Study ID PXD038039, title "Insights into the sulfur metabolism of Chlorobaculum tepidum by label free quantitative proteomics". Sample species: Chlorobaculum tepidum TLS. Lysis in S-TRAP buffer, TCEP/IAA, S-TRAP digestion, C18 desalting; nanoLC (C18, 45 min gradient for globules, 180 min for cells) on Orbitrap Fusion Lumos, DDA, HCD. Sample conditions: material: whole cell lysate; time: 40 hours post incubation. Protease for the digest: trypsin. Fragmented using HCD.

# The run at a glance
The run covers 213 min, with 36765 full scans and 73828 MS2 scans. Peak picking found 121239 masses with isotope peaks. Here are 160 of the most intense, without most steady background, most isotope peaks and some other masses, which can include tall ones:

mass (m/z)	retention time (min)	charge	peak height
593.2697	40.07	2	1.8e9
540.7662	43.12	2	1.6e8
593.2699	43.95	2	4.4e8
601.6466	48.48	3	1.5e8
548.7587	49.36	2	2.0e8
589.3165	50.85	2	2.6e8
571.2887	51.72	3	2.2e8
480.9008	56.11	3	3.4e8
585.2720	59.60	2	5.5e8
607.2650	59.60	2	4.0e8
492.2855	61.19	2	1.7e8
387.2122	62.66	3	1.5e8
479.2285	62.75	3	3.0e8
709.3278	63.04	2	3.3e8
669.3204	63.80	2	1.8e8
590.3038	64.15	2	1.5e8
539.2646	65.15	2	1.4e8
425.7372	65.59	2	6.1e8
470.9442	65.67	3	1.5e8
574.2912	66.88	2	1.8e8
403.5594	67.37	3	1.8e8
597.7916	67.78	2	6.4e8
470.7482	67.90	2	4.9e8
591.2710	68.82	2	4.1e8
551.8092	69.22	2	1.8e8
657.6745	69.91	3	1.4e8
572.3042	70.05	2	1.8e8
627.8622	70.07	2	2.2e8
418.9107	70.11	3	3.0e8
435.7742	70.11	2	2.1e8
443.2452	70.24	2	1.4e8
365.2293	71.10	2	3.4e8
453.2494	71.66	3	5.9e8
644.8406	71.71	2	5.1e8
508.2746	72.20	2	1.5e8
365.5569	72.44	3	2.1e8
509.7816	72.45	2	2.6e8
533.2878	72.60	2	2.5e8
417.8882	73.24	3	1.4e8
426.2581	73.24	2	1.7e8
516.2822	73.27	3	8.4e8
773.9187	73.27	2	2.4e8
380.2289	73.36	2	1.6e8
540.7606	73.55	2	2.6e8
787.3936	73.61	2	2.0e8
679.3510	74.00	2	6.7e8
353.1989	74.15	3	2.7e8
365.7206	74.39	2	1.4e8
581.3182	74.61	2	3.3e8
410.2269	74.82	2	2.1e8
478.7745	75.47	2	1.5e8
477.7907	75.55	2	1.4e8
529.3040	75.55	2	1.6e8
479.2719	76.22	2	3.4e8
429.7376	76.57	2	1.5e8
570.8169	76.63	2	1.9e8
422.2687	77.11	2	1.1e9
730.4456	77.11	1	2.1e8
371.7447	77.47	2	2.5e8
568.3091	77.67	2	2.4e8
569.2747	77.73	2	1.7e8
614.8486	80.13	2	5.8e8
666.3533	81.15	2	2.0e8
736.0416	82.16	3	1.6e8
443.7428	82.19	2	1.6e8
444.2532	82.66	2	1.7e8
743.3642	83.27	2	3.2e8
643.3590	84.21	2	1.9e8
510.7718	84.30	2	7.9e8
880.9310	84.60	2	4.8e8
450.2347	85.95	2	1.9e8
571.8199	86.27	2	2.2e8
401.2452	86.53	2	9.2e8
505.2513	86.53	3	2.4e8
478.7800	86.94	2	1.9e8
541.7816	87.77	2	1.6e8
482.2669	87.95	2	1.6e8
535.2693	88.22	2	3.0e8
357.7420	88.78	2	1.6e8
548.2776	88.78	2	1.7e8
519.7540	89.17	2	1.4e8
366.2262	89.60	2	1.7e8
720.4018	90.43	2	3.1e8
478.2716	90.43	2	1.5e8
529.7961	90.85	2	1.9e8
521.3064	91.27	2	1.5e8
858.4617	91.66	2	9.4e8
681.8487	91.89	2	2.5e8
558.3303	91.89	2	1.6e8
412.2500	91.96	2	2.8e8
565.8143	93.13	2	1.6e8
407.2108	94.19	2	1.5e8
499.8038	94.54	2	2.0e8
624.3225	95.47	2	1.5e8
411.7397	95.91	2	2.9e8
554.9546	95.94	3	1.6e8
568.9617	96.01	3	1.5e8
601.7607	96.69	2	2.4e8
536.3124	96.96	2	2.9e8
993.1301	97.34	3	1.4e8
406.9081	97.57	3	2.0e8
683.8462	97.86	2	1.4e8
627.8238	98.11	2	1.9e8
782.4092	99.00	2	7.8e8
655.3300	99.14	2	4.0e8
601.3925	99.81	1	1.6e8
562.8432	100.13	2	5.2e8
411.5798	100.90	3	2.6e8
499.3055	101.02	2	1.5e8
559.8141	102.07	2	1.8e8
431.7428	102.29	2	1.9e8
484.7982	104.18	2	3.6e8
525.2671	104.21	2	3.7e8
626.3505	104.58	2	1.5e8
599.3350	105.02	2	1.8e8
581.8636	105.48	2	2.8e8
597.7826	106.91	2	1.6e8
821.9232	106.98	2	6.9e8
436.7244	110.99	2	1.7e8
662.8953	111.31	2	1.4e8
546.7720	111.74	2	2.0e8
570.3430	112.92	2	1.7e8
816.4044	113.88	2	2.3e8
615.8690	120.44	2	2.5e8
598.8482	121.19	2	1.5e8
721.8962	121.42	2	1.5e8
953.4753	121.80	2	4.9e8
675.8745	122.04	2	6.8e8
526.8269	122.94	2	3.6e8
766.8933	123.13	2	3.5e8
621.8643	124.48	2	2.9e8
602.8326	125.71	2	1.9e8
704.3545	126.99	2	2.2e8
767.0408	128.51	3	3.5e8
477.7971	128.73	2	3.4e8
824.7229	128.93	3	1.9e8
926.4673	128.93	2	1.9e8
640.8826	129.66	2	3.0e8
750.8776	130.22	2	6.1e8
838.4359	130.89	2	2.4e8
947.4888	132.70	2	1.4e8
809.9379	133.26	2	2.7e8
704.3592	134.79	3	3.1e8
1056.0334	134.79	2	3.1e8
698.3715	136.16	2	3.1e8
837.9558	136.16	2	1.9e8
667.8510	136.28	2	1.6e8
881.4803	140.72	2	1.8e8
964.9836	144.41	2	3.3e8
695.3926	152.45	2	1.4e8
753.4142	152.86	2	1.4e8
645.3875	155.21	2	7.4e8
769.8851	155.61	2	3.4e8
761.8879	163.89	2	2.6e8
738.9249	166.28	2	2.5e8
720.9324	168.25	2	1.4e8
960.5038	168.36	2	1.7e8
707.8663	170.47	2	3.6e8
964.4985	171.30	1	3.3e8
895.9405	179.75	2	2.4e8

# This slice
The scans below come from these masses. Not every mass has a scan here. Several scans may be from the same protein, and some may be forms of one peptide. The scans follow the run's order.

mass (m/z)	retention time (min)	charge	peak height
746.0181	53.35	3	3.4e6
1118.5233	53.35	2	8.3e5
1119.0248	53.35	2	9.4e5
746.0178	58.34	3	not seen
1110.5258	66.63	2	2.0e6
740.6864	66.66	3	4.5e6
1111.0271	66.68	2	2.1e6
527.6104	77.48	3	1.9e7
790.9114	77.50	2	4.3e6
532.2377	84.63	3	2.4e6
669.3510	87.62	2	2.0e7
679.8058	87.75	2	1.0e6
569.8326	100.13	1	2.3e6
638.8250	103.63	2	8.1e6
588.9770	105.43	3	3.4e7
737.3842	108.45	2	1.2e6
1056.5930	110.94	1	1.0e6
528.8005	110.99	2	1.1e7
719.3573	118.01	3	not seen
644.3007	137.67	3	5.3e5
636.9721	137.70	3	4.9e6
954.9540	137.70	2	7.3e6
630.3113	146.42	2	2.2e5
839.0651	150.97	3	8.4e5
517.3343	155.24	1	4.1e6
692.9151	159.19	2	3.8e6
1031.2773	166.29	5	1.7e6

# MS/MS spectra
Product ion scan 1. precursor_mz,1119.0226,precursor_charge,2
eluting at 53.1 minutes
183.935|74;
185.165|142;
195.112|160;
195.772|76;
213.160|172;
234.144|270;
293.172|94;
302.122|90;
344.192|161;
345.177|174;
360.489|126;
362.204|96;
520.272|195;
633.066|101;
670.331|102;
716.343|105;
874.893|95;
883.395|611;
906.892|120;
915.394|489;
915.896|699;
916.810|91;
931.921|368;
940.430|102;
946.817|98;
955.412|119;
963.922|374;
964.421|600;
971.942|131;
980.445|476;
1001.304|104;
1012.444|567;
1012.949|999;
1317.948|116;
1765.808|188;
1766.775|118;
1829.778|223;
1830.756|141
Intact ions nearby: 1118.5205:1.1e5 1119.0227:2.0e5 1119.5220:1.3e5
Possible identities:
* VLPPPPSSSM(ox)SSNSSGSTSAQSK selected as M+1	0.90
From: Outer membrane lipoprotein BamD-like domain-containing protein (CT0640, Q8KEP6)
Fragment annotation:
ion	m/z
a2	185.17
b2	213.16
y2	234.14
y3-H2O	344.19
y3-NH3	345.18
y3	362.20
y5	520.27
y19-CH4SO++	883.40
y19-NH3++	906.89
y19++	915.39
y19++ M+1	915.90
y20-CH4SO++	931.92
y20-NH3++	955.41
y20++	963.92
y20++ M+1	964.42
y21-CH4SO++	980.45
y21++	1012.44
y21++ M+1	1012.95
y19	1829.78

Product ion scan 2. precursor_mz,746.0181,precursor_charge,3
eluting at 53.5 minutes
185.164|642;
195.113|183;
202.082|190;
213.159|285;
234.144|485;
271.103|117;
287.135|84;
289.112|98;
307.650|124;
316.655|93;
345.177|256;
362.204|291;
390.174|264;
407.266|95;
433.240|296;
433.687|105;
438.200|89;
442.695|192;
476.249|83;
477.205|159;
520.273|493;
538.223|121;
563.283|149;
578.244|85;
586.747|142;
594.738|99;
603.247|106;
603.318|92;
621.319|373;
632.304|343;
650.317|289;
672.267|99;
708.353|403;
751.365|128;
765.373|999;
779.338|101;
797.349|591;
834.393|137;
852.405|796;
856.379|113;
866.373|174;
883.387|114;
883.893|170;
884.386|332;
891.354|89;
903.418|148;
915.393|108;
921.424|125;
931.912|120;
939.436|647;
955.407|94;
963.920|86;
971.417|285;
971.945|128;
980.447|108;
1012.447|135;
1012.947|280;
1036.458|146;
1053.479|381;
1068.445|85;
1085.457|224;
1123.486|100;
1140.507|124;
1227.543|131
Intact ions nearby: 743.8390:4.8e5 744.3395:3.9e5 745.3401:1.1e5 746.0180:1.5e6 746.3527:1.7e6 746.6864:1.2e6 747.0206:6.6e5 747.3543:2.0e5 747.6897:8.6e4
Possible identities:
* VLPPPPSSSM(ox)SSNSSGSTSAQSK	0.99
From: Outer membrane lipoprotein BamD-like domain-containing protein (CT0640, Q8KEP6)
Fragment annotation:
ion	m/z
a2	185.16
PP internal	195.11
SN internal	202.08
b2	213.16
y2	234.14
SSN-H2O internal	271.10
SAQ internal	287.14
SSN internal	289.11
y3-NH3	345.18
y3	362.20
b4	407.27
y4	433.24
PPPPS internal	476.25
y5	520.27
PPPPSS internal	563.28
PPSSSM(ox) internal	603.25
y6	621.32
y7	708.35
y8	765.37
y9-H2O	834.39
y9	852.41
y19++	915.39
y10-H2O	921.42
y10	939.44
y20-NH3++	955.41
y20++	963.92
y21-CH4SO++	980.45
y21++	1012.45
y21++ M+1	1012.95
y11-NH3	1036.46
y11	1053.48
y12-NH3	1123.49
y12	1140.51
y13	1227.54

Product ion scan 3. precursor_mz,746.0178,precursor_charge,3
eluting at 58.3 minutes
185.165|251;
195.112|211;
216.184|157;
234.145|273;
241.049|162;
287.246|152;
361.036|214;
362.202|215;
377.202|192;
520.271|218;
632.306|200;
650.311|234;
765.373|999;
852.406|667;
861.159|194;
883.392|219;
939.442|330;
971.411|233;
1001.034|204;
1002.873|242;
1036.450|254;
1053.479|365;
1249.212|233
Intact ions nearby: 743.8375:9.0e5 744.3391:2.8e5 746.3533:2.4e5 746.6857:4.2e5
Same precursor as scan 2, but 5 min later. Shared peaks include scan 2's y2, y3, y5, y8, y9, y10 and y11.
Possible identities:
* VLPPPPSSSM(ox)SSNSSGSTSAQSK	0.90
From: Outer membrane lipoprotein BamD-like domain-containing protein (CT0640, Q8KEP6)
Fragment annotation:
ion	m/z
a2	185.17
PP internal	195.11
y2	234.15
y3	362.20
y5	520.27
y8	765.37
y9	852.41
y10	939.44
y11-NH3	1036.45
y11	1053.48

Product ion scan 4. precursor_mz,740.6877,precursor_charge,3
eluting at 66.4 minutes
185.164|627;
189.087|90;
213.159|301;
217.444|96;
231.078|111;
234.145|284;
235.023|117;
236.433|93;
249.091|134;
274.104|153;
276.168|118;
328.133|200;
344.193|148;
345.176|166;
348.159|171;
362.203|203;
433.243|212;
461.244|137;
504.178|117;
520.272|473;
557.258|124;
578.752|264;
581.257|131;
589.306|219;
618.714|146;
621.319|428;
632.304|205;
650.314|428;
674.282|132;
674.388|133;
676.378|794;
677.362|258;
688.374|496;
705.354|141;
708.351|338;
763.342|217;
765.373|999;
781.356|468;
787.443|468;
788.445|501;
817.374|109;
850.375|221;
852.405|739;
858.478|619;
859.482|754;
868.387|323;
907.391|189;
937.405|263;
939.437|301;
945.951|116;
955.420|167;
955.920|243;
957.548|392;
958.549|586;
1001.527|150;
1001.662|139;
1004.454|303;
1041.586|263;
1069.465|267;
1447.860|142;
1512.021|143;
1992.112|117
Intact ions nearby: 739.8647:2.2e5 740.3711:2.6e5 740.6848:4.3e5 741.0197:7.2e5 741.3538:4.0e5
Against scan 3, the neutral mass is about 15.99 Da lighter. Shared peaks include that scan's y2, y3, y5, y8, y9 and y10.
Possible identities:
* VLPPPPSSSMSSNSSGSTSAQSK	0.99
From: Outer membrane lipoprotein BamD-like domain-containing protein (CT0640, Q8KEP6)
Fragment annotation:
ion	m/z
a2	185.16
b2	213.16
y2	234.15
y3-H2O	344.19
y3-NH3	345.18
y3	362.20
y4	433.24
y5	520.27
y6	621.32
y7	708.35
y8	765.37
y9	852.41
y19++	907.39
y10	939.44
y20++	955.92
y21++	1004.45
Likely co-fragmented peptide: SGETM(ox)VAVVQNATR (2+), giving b3 274.10, y2 276.17, y4 461.24, y5 589.31, y6 688.37, y7 787.44, y8 858.48, y9 957.55

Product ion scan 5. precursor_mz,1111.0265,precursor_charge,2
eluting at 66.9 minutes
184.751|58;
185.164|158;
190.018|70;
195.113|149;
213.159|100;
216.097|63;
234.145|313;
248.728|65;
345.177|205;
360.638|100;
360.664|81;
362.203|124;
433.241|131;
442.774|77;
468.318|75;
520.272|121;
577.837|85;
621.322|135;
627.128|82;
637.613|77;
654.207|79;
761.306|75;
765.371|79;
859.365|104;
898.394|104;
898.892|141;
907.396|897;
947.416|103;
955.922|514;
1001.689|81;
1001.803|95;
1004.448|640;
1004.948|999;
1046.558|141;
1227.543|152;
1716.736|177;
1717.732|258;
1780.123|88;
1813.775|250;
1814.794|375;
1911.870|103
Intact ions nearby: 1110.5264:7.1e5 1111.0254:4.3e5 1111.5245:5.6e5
Possible identities:
* VLPPPPSSSMSSNSSGSTSAQSK selected as M+1	0.99
From: Outer membrane lipoprotein BamD-like domain-containing protein (CT0640, Q8KEP6)
Fragment annotation:
ion	m/z
a2	185.16
PP internal	195.11
b2	213.16
QS internal	216.10
y2	234.15
y3-NH3	345.18
y3	362.20
y4	433.24
y5	520.27
y6	621.32
y8	765.37
y19-H2O++	898.39
y19-H2O++ M+1	898.89
y19++	907.40
y20-NH3++	947.42
y20++	955.92
y21++	1004.45
y21++ M+1	1004.95
y13	1227.54
y18	1716.74
y18 M+1	1717.73
y19	1813.78

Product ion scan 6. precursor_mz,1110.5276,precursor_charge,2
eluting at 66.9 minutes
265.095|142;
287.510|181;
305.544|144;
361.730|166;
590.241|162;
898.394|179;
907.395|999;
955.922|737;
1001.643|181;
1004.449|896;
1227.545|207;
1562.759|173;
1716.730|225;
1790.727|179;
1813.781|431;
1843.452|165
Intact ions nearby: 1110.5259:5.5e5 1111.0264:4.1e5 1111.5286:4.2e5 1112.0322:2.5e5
Same neutral mass as scan 4, in a different charge state. Recurring here: scan 4's y19++, y20++ and y21++.
Possible identities:
* VLPPPPSSSMSSNSSGSTSAQSK	0.60
* other	0.40
From: Outer membrane lipoprotein BamD-like domain-containing protein (CT0640, Q8KEP6), if the peptide is right
Fragment annotation:
ion	m/z
y19-H2O++	898.39
y19++	907.40
y20++	955.92
y21++	1004.45
y13	1227.55
y18	1716.73
y19	1813.78

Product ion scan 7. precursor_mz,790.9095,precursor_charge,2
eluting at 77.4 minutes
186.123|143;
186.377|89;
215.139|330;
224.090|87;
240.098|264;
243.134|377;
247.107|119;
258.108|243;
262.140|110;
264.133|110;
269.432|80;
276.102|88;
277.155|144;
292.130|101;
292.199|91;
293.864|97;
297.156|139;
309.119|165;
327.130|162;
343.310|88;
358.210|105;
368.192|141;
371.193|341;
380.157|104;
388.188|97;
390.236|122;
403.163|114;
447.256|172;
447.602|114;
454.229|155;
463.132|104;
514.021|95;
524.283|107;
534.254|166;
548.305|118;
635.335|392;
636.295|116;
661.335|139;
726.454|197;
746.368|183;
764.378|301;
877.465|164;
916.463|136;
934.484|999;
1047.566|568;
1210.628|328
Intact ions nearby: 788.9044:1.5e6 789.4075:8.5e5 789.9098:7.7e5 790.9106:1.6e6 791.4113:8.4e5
Possible identities:
* IEQYLGIESTGKDK	0.99
From: Outer membrane lipoprotein BamD-like domain-containing protein (CT0640, Q8KEP6)
Fragment annotation:
ion	m/z
GK internal	186.12
a2	215.14
EQ-H2O internal	240.10
b2	243.13
EQ internal	258.11
y2	262.14
QY-CO internal	264.13
YL internal	277.16
QY internal	292.13
b3	371.19
y3	390.24
y4	447.26
y10++	524.28
b4	534.25
y5	548.31
y6	635.34
y12-NH3++	661.34
y7-H2O	746.37
y7	764.38
y8	877.47
y9	934.48
y10	1047.57
y11	1210.63

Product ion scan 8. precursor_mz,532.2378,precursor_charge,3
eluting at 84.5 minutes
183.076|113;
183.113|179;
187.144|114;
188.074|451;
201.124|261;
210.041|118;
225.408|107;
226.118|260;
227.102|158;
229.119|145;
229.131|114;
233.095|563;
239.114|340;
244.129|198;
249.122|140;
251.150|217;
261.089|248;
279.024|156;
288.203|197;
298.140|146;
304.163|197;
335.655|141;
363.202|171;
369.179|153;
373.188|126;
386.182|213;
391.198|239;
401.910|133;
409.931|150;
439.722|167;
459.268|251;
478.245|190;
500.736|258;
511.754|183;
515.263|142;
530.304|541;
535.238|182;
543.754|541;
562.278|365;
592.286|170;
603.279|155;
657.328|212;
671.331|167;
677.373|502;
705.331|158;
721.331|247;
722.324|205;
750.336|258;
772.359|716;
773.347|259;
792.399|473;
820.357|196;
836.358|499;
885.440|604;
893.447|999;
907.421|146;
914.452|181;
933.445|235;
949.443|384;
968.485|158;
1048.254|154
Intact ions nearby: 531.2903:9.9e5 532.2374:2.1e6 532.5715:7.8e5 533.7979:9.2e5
Possible identities:
* MEFTHLDENGM(ox)VR	0.99
From: Molybdenum cofactor biosynthesis bifunctional protein (moaCB, P59014)
Fragment annotation:
ion	m/z
a2	233.10
b2	261.09
y4	478.25
y9-CH4SO++	511.75
y9-NH3++	535.24
y9++	543.75
y5	592.29
y6-CH4SO	657.33
y6	721.33
y7-CH4SO	772.36
y7	836.36
y8-CH4SO	885.44
y8	949.44

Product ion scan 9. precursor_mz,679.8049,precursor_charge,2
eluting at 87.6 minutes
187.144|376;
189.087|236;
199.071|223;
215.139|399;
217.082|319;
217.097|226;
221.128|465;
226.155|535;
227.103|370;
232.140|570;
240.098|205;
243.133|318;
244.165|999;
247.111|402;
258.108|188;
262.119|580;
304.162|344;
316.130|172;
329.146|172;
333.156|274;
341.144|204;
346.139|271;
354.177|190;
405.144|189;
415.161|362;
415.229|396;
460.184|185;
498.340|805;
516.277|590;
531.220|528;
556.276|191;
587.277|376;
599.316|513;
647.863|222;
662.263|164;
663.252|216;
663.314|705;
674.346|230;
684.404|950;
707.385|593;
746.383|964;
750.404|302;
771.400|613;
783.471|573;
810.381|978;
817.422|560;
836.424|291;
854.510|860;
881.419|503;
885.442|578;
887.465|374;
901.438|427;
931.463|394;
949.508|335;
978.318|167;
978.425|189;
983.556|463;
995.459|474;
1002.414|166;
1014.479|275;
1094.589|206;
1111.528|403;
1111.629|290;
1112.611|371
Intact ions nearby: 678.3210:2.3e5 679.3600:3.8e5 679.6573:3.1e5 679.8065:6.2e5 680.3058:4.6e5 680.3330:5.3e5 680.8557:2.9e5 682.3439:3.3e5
Possible identities:
* ESFNAFM(ox)TGNPK	0.99
From: Outer membrane lipoprotein BamD-like domain-containing protein (CT0640, Q8KEP6)
Fragment annotation:
ion	m/z
a2	189.09
b2-H2O	199.07
b2	217.08
y2-H2O	226.16
y2	244.17
FNA internal	333.16
b3-H2O	346.14
y4	415.23
b4-H2O	460.18
y5	516.28
b5-H2O	531.22
y6-CH4SO	599.32
y6	663.31
y7-CH4SO	746.38
y7	810.38
y8-CH4SO	817.42
y8	881.42
y9-CH4SO	931.46
y9	995.46
Likely co-fragmented peptide: TFPENPEEQLR (2+), giving y5 674.35, y6 771.40, y7 885.44, y8 1014.48

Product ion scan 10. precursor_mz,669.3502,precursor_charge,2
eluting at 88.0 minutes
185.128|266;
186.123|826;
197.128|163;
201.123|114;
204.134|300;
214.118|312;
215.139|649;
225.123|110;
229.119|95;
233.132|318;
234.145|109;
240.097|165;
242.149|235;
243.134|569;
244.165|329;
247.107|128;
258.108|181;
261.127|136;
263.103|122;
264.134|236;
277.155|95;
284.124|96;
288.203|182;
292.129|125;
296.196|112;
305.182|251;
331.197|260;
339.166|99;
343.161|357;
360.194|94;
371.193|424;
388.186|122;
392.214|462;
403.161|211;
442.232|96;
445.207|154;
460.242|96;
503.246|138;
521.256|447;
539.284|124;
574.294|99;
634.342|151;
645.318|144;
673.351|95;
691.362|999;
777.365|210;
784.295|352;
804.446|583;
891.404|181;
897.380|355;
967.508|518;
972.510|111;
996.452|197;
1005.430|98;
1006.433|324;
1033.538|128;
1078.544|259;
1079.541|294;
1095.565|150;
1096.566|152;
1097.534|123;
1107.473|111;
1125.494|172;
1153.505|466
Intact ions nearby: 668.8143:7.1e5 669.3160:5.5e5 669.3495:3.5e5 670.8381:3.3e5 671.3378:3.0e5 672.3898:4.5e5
Relative to scan 7, this peptide measures about 243.12 Da lighter. Shared peaks include scan 7's b2 and b3. Shifted by that mass: scan 7's y4 to 204.13 (y2 here), y5 to 305.18 (y3 here), y6 to 392.21 (y4 here), y7 to 521.26 (y5 here), y8 to 634.34 (y6 here).
Possible identities:
* IEQYLGIESTGK	0.99
From: Outer membrane lipoprotein BamD-like domain-containing protein (CT0640, Q8KEP6)
Fragment annotation:
ion	m/z
y2-H2O	186.12
y2	204.13
a2	215.14
b2-H2O	225.12
EQ-H2O internal	240.10
b2	243.13
EQ internal	258.11
QY-CO internal	264.13
YL internal	277.16
QY internal	292.13
y3	305.18
b3	371.19
y4	392.21
y5-H2O	503.25
y5	521.26
y10-H2O++	539.28
y6	634.34
y7-H2O	673.35
y7	691.36
y8	804.45
y9	967.51
y10-NH3	1078.54
y10-NH3 M+1	1079.54
y10	1095.57
y10 M+1	1096.57
Likely co-fragmented peptide: AIFDNMNAESPK (2+), giving b2 185.13, y2 244.17, y3 331.20, y4 460.24, y6 645.32, y9 1005.43, b9 1006.43

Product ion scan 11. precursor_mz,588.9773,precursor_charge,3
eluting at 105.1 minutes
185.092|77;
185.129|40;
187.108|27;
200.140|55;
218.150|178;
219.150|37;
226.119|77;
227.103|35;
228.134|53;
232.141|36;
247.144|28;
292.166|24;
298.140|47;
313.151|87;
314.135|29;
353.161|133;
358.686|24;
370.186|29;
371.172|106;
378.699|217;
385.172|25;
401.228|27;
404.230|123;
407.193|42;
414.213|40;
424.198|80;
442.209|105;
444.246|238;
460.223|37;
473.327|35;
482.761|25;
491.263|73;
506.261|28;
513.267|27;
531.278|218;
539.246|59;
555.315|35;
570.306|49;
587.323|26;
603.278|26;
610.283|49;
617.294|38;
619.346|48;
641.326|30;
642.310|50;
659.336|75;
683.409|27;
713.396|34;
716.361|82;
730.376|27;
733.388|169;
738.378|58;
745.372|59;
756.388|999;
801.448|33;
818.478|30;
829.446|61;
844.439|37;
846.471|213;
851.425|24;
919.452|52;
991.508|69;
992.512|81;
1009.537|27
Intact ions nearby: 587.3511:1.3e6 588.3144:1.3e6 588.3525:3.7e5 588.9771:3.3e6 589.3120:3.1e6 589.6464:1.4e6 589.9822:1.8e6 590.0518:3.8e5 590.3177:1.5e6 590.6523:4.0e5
Possible identities:
* YKDVLNLYPQSPEAK	0.99
From: Outer membrane lipoprotein BamD-like domain-containing protein (CT0640, Q8KEP6)
Fragment annotation:
ion	m/z
SP internal	185.09
y2-H2O	200.14
y2	218.15
PQ internal	226.12
PE internal	227.10
LN internal	228.13
b2	292.17
PEA internal	298.14
PQS internal	313.15
SPE internal	314.14
b6-NH3++	358.69
y7-NH3++	370.19
y7++	378.70
SPEA internal	385.17
b3	407.19
y4	444.25
b4	506.26
y5-H2O	513.27
y5	531.28
PQSPE internal	539.25
PQSPEA internal	610.28
b5	619.35
y6-H2O	641.33
y6-NH3	642.31
y6	659.34
b6-NH3	716.36
b6	733.39
y7-H2O	738.38
y7	756.39
a7	818.48
b7-NH3	829.45
b7	846.47
y8	919.45
b8-NH3	992.51
b8	1009.54

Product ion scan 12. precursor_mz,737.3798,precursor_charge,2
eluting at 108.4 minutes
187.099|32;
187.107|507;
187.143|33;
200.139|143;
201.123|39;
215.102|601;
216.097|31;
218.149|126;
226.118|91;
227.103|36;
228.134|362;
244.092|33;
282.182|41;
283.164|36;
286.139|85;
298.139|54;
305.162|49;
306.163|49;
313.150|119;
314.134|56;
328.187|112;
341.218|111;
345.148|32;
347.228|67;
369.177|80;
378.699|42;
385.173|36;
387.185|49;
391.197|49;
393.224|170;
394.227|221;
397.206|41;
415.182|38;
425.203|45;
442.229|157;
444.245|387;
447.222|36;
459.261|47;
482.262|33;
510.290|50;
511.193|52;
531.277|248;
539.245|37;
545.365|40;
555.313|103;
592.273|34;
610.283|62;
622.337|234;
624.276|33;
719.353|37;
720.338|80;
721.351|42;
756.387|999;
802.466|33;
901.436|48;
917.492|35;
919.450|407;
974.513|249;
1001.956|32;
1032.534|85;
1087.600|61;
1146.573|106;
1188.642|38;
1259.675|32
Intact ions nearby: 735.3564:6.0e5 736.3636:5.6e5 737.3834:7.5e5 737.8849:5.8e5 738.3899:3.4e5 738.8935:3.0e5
Against scan 11, the neutral mass is about 291.17 Da lighter. Recurring here: that scan's y2, y4, y5, y7, y7++ and y8. Moved by the same mass: scan 11's b4 to 215.10 (b2 here), b5 to 328.19 (b3 here), b6 to 442.23 (b4 here), b7 to 555.31 (b5 here).
Possible identities:
* DVLNLYPQSPEAK	0.99
From: Outer membrane lipoprotein BamD-like domain-containing protein (CT0640, Q8KEP6)
Fragment annotation:
ion	m/z
a2	187.11
y2-H2O	200.14
y2-NH3	201.12
b2	215.10
QS internal	216.10
y2	218.15
PQ internal	226.12
PE internal	227.10
LN internal	228.13
PEA internal	298.14
PQS internal	313.15
SPE internal	314.13
b3	328.19
LNL internal	341.22
y7++	378.70
SPEA internal	385.17
NLY internal	391.20
b4-NH3	425.20
b4	442.23
y4	444.25
y5	531.28
PQSPE internal	539.25
b5	555.31
PQSPEA internal	610.28
y7	756.39
y8-H2O	901.44
y8	919.45
y9	1032.53
y10	1146.57
Likely co-fragmented peptide: DVATLGDAGEVVTVK (2+), giving b3 286.14, y3 347.23, b4 387.19, y5 545.37, y8 802.47, y9 917.49, y10 974.51, y11 1087.60, y12 1188.64, y13 1259.68

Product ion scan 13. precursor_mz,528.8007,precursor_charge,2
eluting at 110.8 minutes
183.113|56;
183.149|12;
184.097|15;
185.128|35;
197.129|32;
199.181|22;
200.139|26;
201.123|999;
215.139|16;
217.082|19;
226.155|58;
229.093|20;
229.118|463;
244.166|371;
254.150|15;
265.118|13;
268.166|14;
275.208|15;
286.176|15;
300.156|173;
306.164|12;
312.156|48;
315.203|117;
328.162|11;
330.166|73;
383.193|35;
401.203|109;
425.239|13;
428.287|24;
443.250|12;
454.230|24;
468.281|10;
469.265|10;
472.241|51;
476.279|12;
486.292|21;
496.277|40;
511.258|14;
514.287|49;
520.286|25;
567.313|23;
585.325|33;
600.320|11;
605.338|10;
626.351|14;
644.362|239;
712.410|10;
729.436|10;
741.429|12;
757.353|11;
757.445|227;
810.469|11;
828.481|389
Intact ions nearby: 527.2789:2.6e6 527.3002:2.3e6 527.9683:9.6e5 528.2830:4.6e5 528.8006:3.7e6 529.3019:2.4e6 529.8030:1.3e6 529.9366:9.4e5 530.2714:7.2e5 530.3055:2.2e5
Possible identities:
* DLAIDTLAPK	0.98
From: Molybdenum cofactor biosynthesis bifunctional protein (moaCB, P59014)
Fragment annotation:
ion	m/z
LA internal	185.13
TL-H2O internal	197.13
a2	201.12
TL internal	215.14
DT internal	217.08
y2-H2O	226.16
b2	229.12
y2	244.17
TLA-H2O internal	268.17
TLA internal	286.18
b3	300.16
IDT-H2O internal	312.16
y3	315.20
IDT internal	330.17
AIDT internal	401.20
y4	428.29
IDTL internal	443.25
parent-NH3++	520.29
y6-H2O	626.35
y6	644.36
y7	757.45
y8-H2O	810.47
y8	828.48

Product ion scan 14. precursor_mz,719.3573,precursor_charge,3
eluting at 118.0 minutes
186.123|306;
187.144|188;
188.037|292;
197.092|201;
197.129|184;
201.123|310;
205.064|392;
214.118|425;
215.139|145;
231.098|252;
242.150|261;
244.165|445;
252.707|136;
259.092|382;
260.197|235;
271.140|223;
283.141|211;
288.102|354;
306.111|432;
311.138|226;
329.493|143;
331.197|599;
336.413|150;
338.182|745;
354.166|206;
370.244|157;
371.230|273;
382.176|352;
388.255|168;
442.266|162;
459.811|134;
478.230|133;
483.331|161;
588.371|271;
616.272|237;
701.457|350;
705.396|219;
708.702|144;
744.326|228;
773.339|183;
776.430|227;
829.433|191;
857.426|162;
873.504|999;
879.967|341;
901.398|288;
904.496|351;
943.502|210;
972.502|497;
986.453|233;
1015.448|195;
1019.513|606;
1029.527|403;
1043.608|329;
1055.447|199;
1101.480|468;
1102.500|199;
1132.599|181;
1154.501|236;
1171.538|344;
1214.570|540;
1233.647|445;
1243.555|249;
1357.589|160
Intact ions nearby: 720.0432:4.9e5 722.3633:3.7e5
Possible identities:
* EEIASLNGKIDELQYDYR	0.90
From: Outer membrane lipoprotein BamD-like domain-containing protein (CT0640, Q8KEP6)
Fragment annotation:
ion	m/z
a2	231.10
b2	259.09
y2	338.18
b3-H2O	354.17
y4	616.27
y5	744.33
y6	857.43
y7	986.45
y8	1101.48
y9	1214.57

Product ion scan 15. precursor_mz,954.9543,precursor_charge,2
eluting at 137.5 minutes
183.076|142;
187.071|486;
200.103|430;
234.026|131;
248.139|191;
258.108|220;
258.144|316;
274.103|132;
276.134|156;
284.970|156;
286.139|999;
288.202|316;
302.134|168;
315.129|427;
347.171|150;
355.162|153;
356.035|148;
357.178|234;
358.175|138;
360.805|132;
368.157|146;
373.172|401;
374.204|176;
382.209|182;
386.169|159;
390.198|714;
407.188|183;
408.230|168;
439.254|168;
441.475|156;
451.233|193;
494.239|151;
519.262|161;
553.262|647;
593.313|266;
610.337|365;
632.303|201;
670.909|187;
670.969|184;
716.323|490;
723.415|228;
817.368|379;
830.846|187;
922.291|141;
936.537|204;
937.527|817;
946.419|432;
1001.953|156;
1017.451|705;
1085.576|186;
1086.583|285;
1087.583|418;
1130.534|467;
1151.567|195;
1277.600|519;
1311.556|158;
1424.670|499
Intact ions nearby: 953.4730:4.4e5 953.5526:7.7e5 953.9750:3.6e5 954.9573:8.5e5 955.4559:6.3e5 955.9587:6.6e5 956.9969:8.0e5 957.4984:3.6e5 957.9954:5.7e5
Possible identities:
* VADAQFFLAETYYNEK	0.99
From: Outer membrane lipoprotein BamD-like domain-containing protein (CT0640, Q8KEP6)
Fragment annotation:
ion	m/z
AD internal	187.07
AQ internal	200.10
QF-CO internal	248.14
ADA internal	258.11
a3	258.14
QF internal	276.13
b3	286.14
AET internal	302.13
DAQ internal	315.13
AQF internal	347.17
b4	357.18
y3-NH3	373.17
ADAQ internal	386.17
y3	390.20
FFL internal	408.23
AQFF internal	494.24
y4	553.26
b6	632.30
y5	716.32
y6	817.37
y7	946.42
y8	1017.45
y9	1130.53
y10	1277.60
y11	1424.67

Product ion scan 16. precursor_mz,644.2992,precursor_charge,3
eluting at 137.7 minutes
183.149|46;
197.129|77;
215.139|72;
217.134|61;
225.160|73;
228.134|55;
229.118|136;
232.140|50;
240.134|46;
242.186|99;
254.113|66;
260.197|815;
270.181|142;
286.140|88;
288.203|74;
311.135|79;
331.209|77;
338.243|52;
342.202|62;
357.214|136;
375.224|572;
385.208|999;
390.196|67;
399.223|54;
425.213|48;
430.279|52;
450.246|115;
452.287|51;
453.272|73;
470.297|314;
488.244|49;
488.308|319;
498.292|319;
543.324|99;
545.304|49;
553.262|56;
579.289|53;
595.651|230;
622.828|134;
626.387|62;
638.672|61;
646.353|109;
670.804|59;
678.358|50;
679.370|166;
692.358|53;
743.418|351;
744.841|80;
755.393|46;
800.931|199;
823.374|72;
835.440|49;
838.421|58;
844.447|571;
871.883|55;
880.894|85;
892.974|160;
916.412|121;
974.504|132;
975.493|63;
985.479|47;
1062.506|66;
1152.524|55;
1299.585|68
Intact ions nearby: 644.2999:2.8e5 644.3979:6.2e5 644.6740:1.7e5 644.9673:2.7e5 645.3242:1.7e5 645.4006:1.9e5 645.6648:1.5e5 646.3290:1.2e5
Possible identities:
* VADAQFFLAETYYNEK + a sodium ion in place of a proton (+21.982 Da) (site open)	0.40
* other	0.60
From: Outer membrane lipoprotein BamD-like domain-containing protein (CT0640, Q8KEP6), if the peptide is right
Fragment annotation:
ion	m/z
b3	286.14
y3	390.20
y4	553.26
y13++	823.37
y14-H2O++	871.88
y14++	880.89
y15++	916.41
y9	1152.52
y10	1299.59

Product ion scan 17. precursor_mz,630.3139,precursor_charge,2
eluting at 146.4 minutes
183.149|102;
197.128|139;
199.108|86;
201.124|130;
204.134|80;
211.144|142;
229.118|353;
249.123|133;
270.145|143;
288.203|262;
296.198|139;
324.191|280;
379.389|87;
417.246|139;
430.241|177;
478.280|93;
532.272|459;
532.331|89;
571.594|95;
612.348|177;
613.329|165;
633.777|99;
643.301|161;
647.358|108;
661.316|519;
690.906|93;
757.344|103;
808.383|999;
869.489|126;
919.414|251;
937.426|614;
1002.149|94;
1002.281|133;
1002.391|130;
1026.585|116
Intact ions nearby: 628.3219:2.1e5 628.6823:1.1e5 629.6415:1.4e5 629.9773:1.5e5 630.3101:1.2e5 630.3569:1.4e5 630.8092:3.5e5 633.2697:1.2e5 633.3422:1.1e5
Possible identities: no confident match

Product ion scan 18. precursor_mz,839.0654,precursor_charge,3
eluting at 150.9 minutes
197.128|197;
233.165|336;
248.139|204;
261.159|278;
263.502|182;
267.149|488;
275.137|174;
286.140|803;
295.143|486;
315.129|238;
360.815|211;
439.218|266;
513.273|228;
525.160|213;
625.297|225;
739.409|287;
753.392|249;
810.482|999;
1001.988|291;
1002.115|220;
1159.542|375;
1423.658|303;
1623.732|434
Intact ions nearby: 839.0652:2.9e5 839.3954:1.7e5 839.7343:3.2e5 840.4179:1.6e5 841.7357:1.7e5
Relative to scan 15, the neutral mass is about 606.28 Da heavier. Shared peaks include that scan's b3. Moved by the same mass: scan 15's y4 to 1159.54 (y8 here), y6 to 1423.66 (y10 here), y8 to 1623.73 (y12 here).
Possible identities:
* VADAQFFLAETYYNEKWYEK	0.90
From: Outer membrane lipoprotein BamD-like domain-containing protein (CT0640, Q8KEP6)
Fragment annotation:
ion	m/z
b3	286.14
DAQ internal	315.13
y3	439.22
y4	625.30
y5	753.39
y8	1159.54
y10	1423.66
y12	1623.73

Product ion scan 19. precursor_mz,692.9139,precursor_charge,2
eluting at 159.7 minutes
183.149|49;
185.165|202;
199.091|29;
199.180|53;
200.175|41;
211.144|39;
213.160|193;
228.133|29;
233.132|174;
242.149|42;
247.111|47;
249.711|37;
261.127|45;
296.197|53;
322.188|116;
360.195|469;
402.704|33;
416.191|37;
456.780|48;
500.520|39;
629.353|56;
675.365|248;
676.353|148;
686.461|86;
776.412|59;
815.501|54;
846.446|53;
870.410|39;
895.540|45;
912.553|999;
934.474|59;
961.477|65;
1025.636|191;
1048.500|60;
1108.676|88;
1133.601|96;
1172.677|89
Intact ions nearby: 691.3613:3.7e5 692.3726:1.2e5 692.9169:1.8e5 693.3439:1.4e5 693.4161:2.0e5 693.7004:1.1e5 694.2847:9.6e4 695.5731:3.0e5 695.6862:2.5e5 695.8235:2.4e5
Possible identities:
* IVM(ox)LPETIALLR	0.90
From: Molybdenum cofactor biosynthesis bifunctional protein (moaCB, P59014)
Fragment annotation:
ion	m/z
LP-CO internal	183.15
a2	185.17
LP internal	211.14
b2	213.16
M(ox)L-CO internal	233.13
VM(ox) internal	247.11
M(ox)L internal	261.13
b3-CH4SO	296.20
b3	360.20
y8++	456.78
y6	686.46
y7	815.50
y8	912.55
y9	1025.64
y10-CH4SO	1108.68
y10	1172.68

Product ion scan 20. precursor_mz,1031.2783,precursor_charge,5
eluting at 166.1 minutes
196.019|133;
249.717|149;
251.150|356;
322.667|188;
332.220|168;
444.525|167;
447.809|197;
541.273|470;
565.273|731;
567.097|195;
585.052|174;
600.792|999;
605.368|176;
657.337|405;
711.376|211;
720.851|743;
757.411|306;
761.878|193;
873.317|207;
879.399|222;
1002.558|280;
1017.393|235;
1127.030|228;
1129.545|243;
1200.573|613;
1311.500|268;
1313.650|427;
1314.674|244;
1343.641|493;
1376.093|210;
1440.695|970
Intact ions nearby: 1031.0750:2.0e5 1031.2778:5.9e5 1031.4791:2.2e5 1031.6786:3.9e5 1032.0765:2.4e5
Possible identities: no confident match

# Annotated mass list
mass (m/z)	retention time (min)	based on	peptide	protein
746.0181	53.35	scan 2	VLPPPPSSSM(ox)SSNSSGSTSAQSK	Outer membrane lipoprotein BamD-like domain-containing protein (Q8KEP6)
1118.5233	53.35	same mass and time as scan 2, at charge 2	VLPPPPSSSM(ox)SSNSSGSTSAQSK	Outer membrane lipoprotein BamD-like domain-containing protein (Q8KEP6)
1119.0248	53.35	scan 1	VLPPPPSSSM(ox)SSNSSGSTSAQSK selected as M+1	Outer membrane lipoprotein BamD-like domain-containing protein (Q8KEP6)
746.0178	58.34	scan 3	VLPPPPSSSM(ox)SSNSSGSTSAQSK	Outer membrane lipoprotein BamD-like domain-containing protein (Q8KEP6)
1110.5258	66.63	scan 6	VLPPPPSSSMSSNSSGSTSAQSK (uncertain)	Outer membrane lipoprotein BamD-like domain-containing protein (Q8KEP6), if the peptide is right
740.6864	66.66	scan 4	VLPPPPSSSMSSNSSGSTSAQSK	Outer membrane lipoprotein BamD-like domain-containing protein (Q8KEP6)
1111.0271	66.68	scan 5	VLPPPPSSSMSSNSSGSTSAQSK selected as M+1	Outer membrane lipoprotein BamD-like domain-containing protein (Q8KEP6)
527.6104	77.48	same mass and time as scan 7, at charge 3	IEQYLGIESTGKDK	Outer membrane lipoprotein BamD-like domain-containing protein (Q8KEP6)
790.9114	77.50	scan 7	IEQYLGIESTGKDK	Outer membrane lipoprotein BamD-like domain-containing protein (Q8KEP6)
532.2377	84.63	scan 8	MEFTHLDENGM(ox)VR	moaCB
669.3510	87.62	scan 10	IEQYLGIESTGK	Outer membrane lipoprotein BamD-like domain-containing protein (Q8KEP6)
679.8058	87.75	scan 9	ESFNAFM(ox)TGNPK	Outer membrane lipoprotein BamD-like domain-containing protein (Q8KEP6)
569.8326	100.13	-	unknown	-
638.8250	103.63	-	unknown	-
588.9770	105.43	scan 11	YKDVLNLYPQSPEAK	Outer membrane lipoprotein BamD-like domain-containing protein (Q8KEP6)
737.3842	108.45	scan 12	DVLNLYPQSPEAK	Outer membrane lipoprotein BamD-like domain-containing protein (Q8KEP6)
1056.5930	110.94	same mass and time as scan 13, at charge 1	DLAIDTLAPK	moaCB
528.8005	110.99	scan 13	DLAIDTLAPK	moaCB
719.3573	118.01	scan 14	EEIASLNGKIDELQYDYR	Outer membrane lipoprotein BamD-like domain-containing protein (Q8KEP6)
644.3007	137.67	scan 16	VADAQFFLAETYYNEK with a sodium ion in place of a proton (+21.982 Da) (unlocalised) (only a guess)	Outer membrane lipoprotein BamD-like domain-containing protein (Q8KEP6), if the peptide is right
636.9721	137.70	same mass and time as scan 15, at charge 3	VADAQFFLAETYYNEK	Outer membrane lipoprotein BamD-like domain-containing protein (Q8KEP6)
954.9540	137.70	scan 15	VADAQFFLAETYYNEK	Outer membrane lipoprotein BamD-like domain-containing protein (Q8KEP6)
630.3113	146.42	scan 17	unknown	-
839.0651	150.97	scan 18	VADAQFFLAETYYNEKWYEK	Outer membrane lipoprotein BamD-like domain-containing protein (Q8KEP6)
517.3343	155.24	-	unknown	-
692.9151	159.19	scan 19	IVM(ox)LPETIALLR	moaCB
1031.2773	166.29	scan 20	unknown	-

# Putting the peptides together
- Scans 1, 2, 3, 4, 5, 7, 9, 10, 11, 12, 14, 15 and 18: 9 peptides of Outer membrane lipoprotein BamD-like domain-containing protein (CT0640, Q8KEP6). These scans cover residues 49-66, 93-106, 112-134, 163-174, 178-197 and 239-253 of its 262 residues. Scans 6 and 16 may belong here too.
- Scans 8, 13 and 19: 3 peptides of Molybdenum cofactor biosynthesis bifunctional protein (moaCB, P59014). These scans cover residues 1-13, 33-44 and 231-240 of its 312 residues.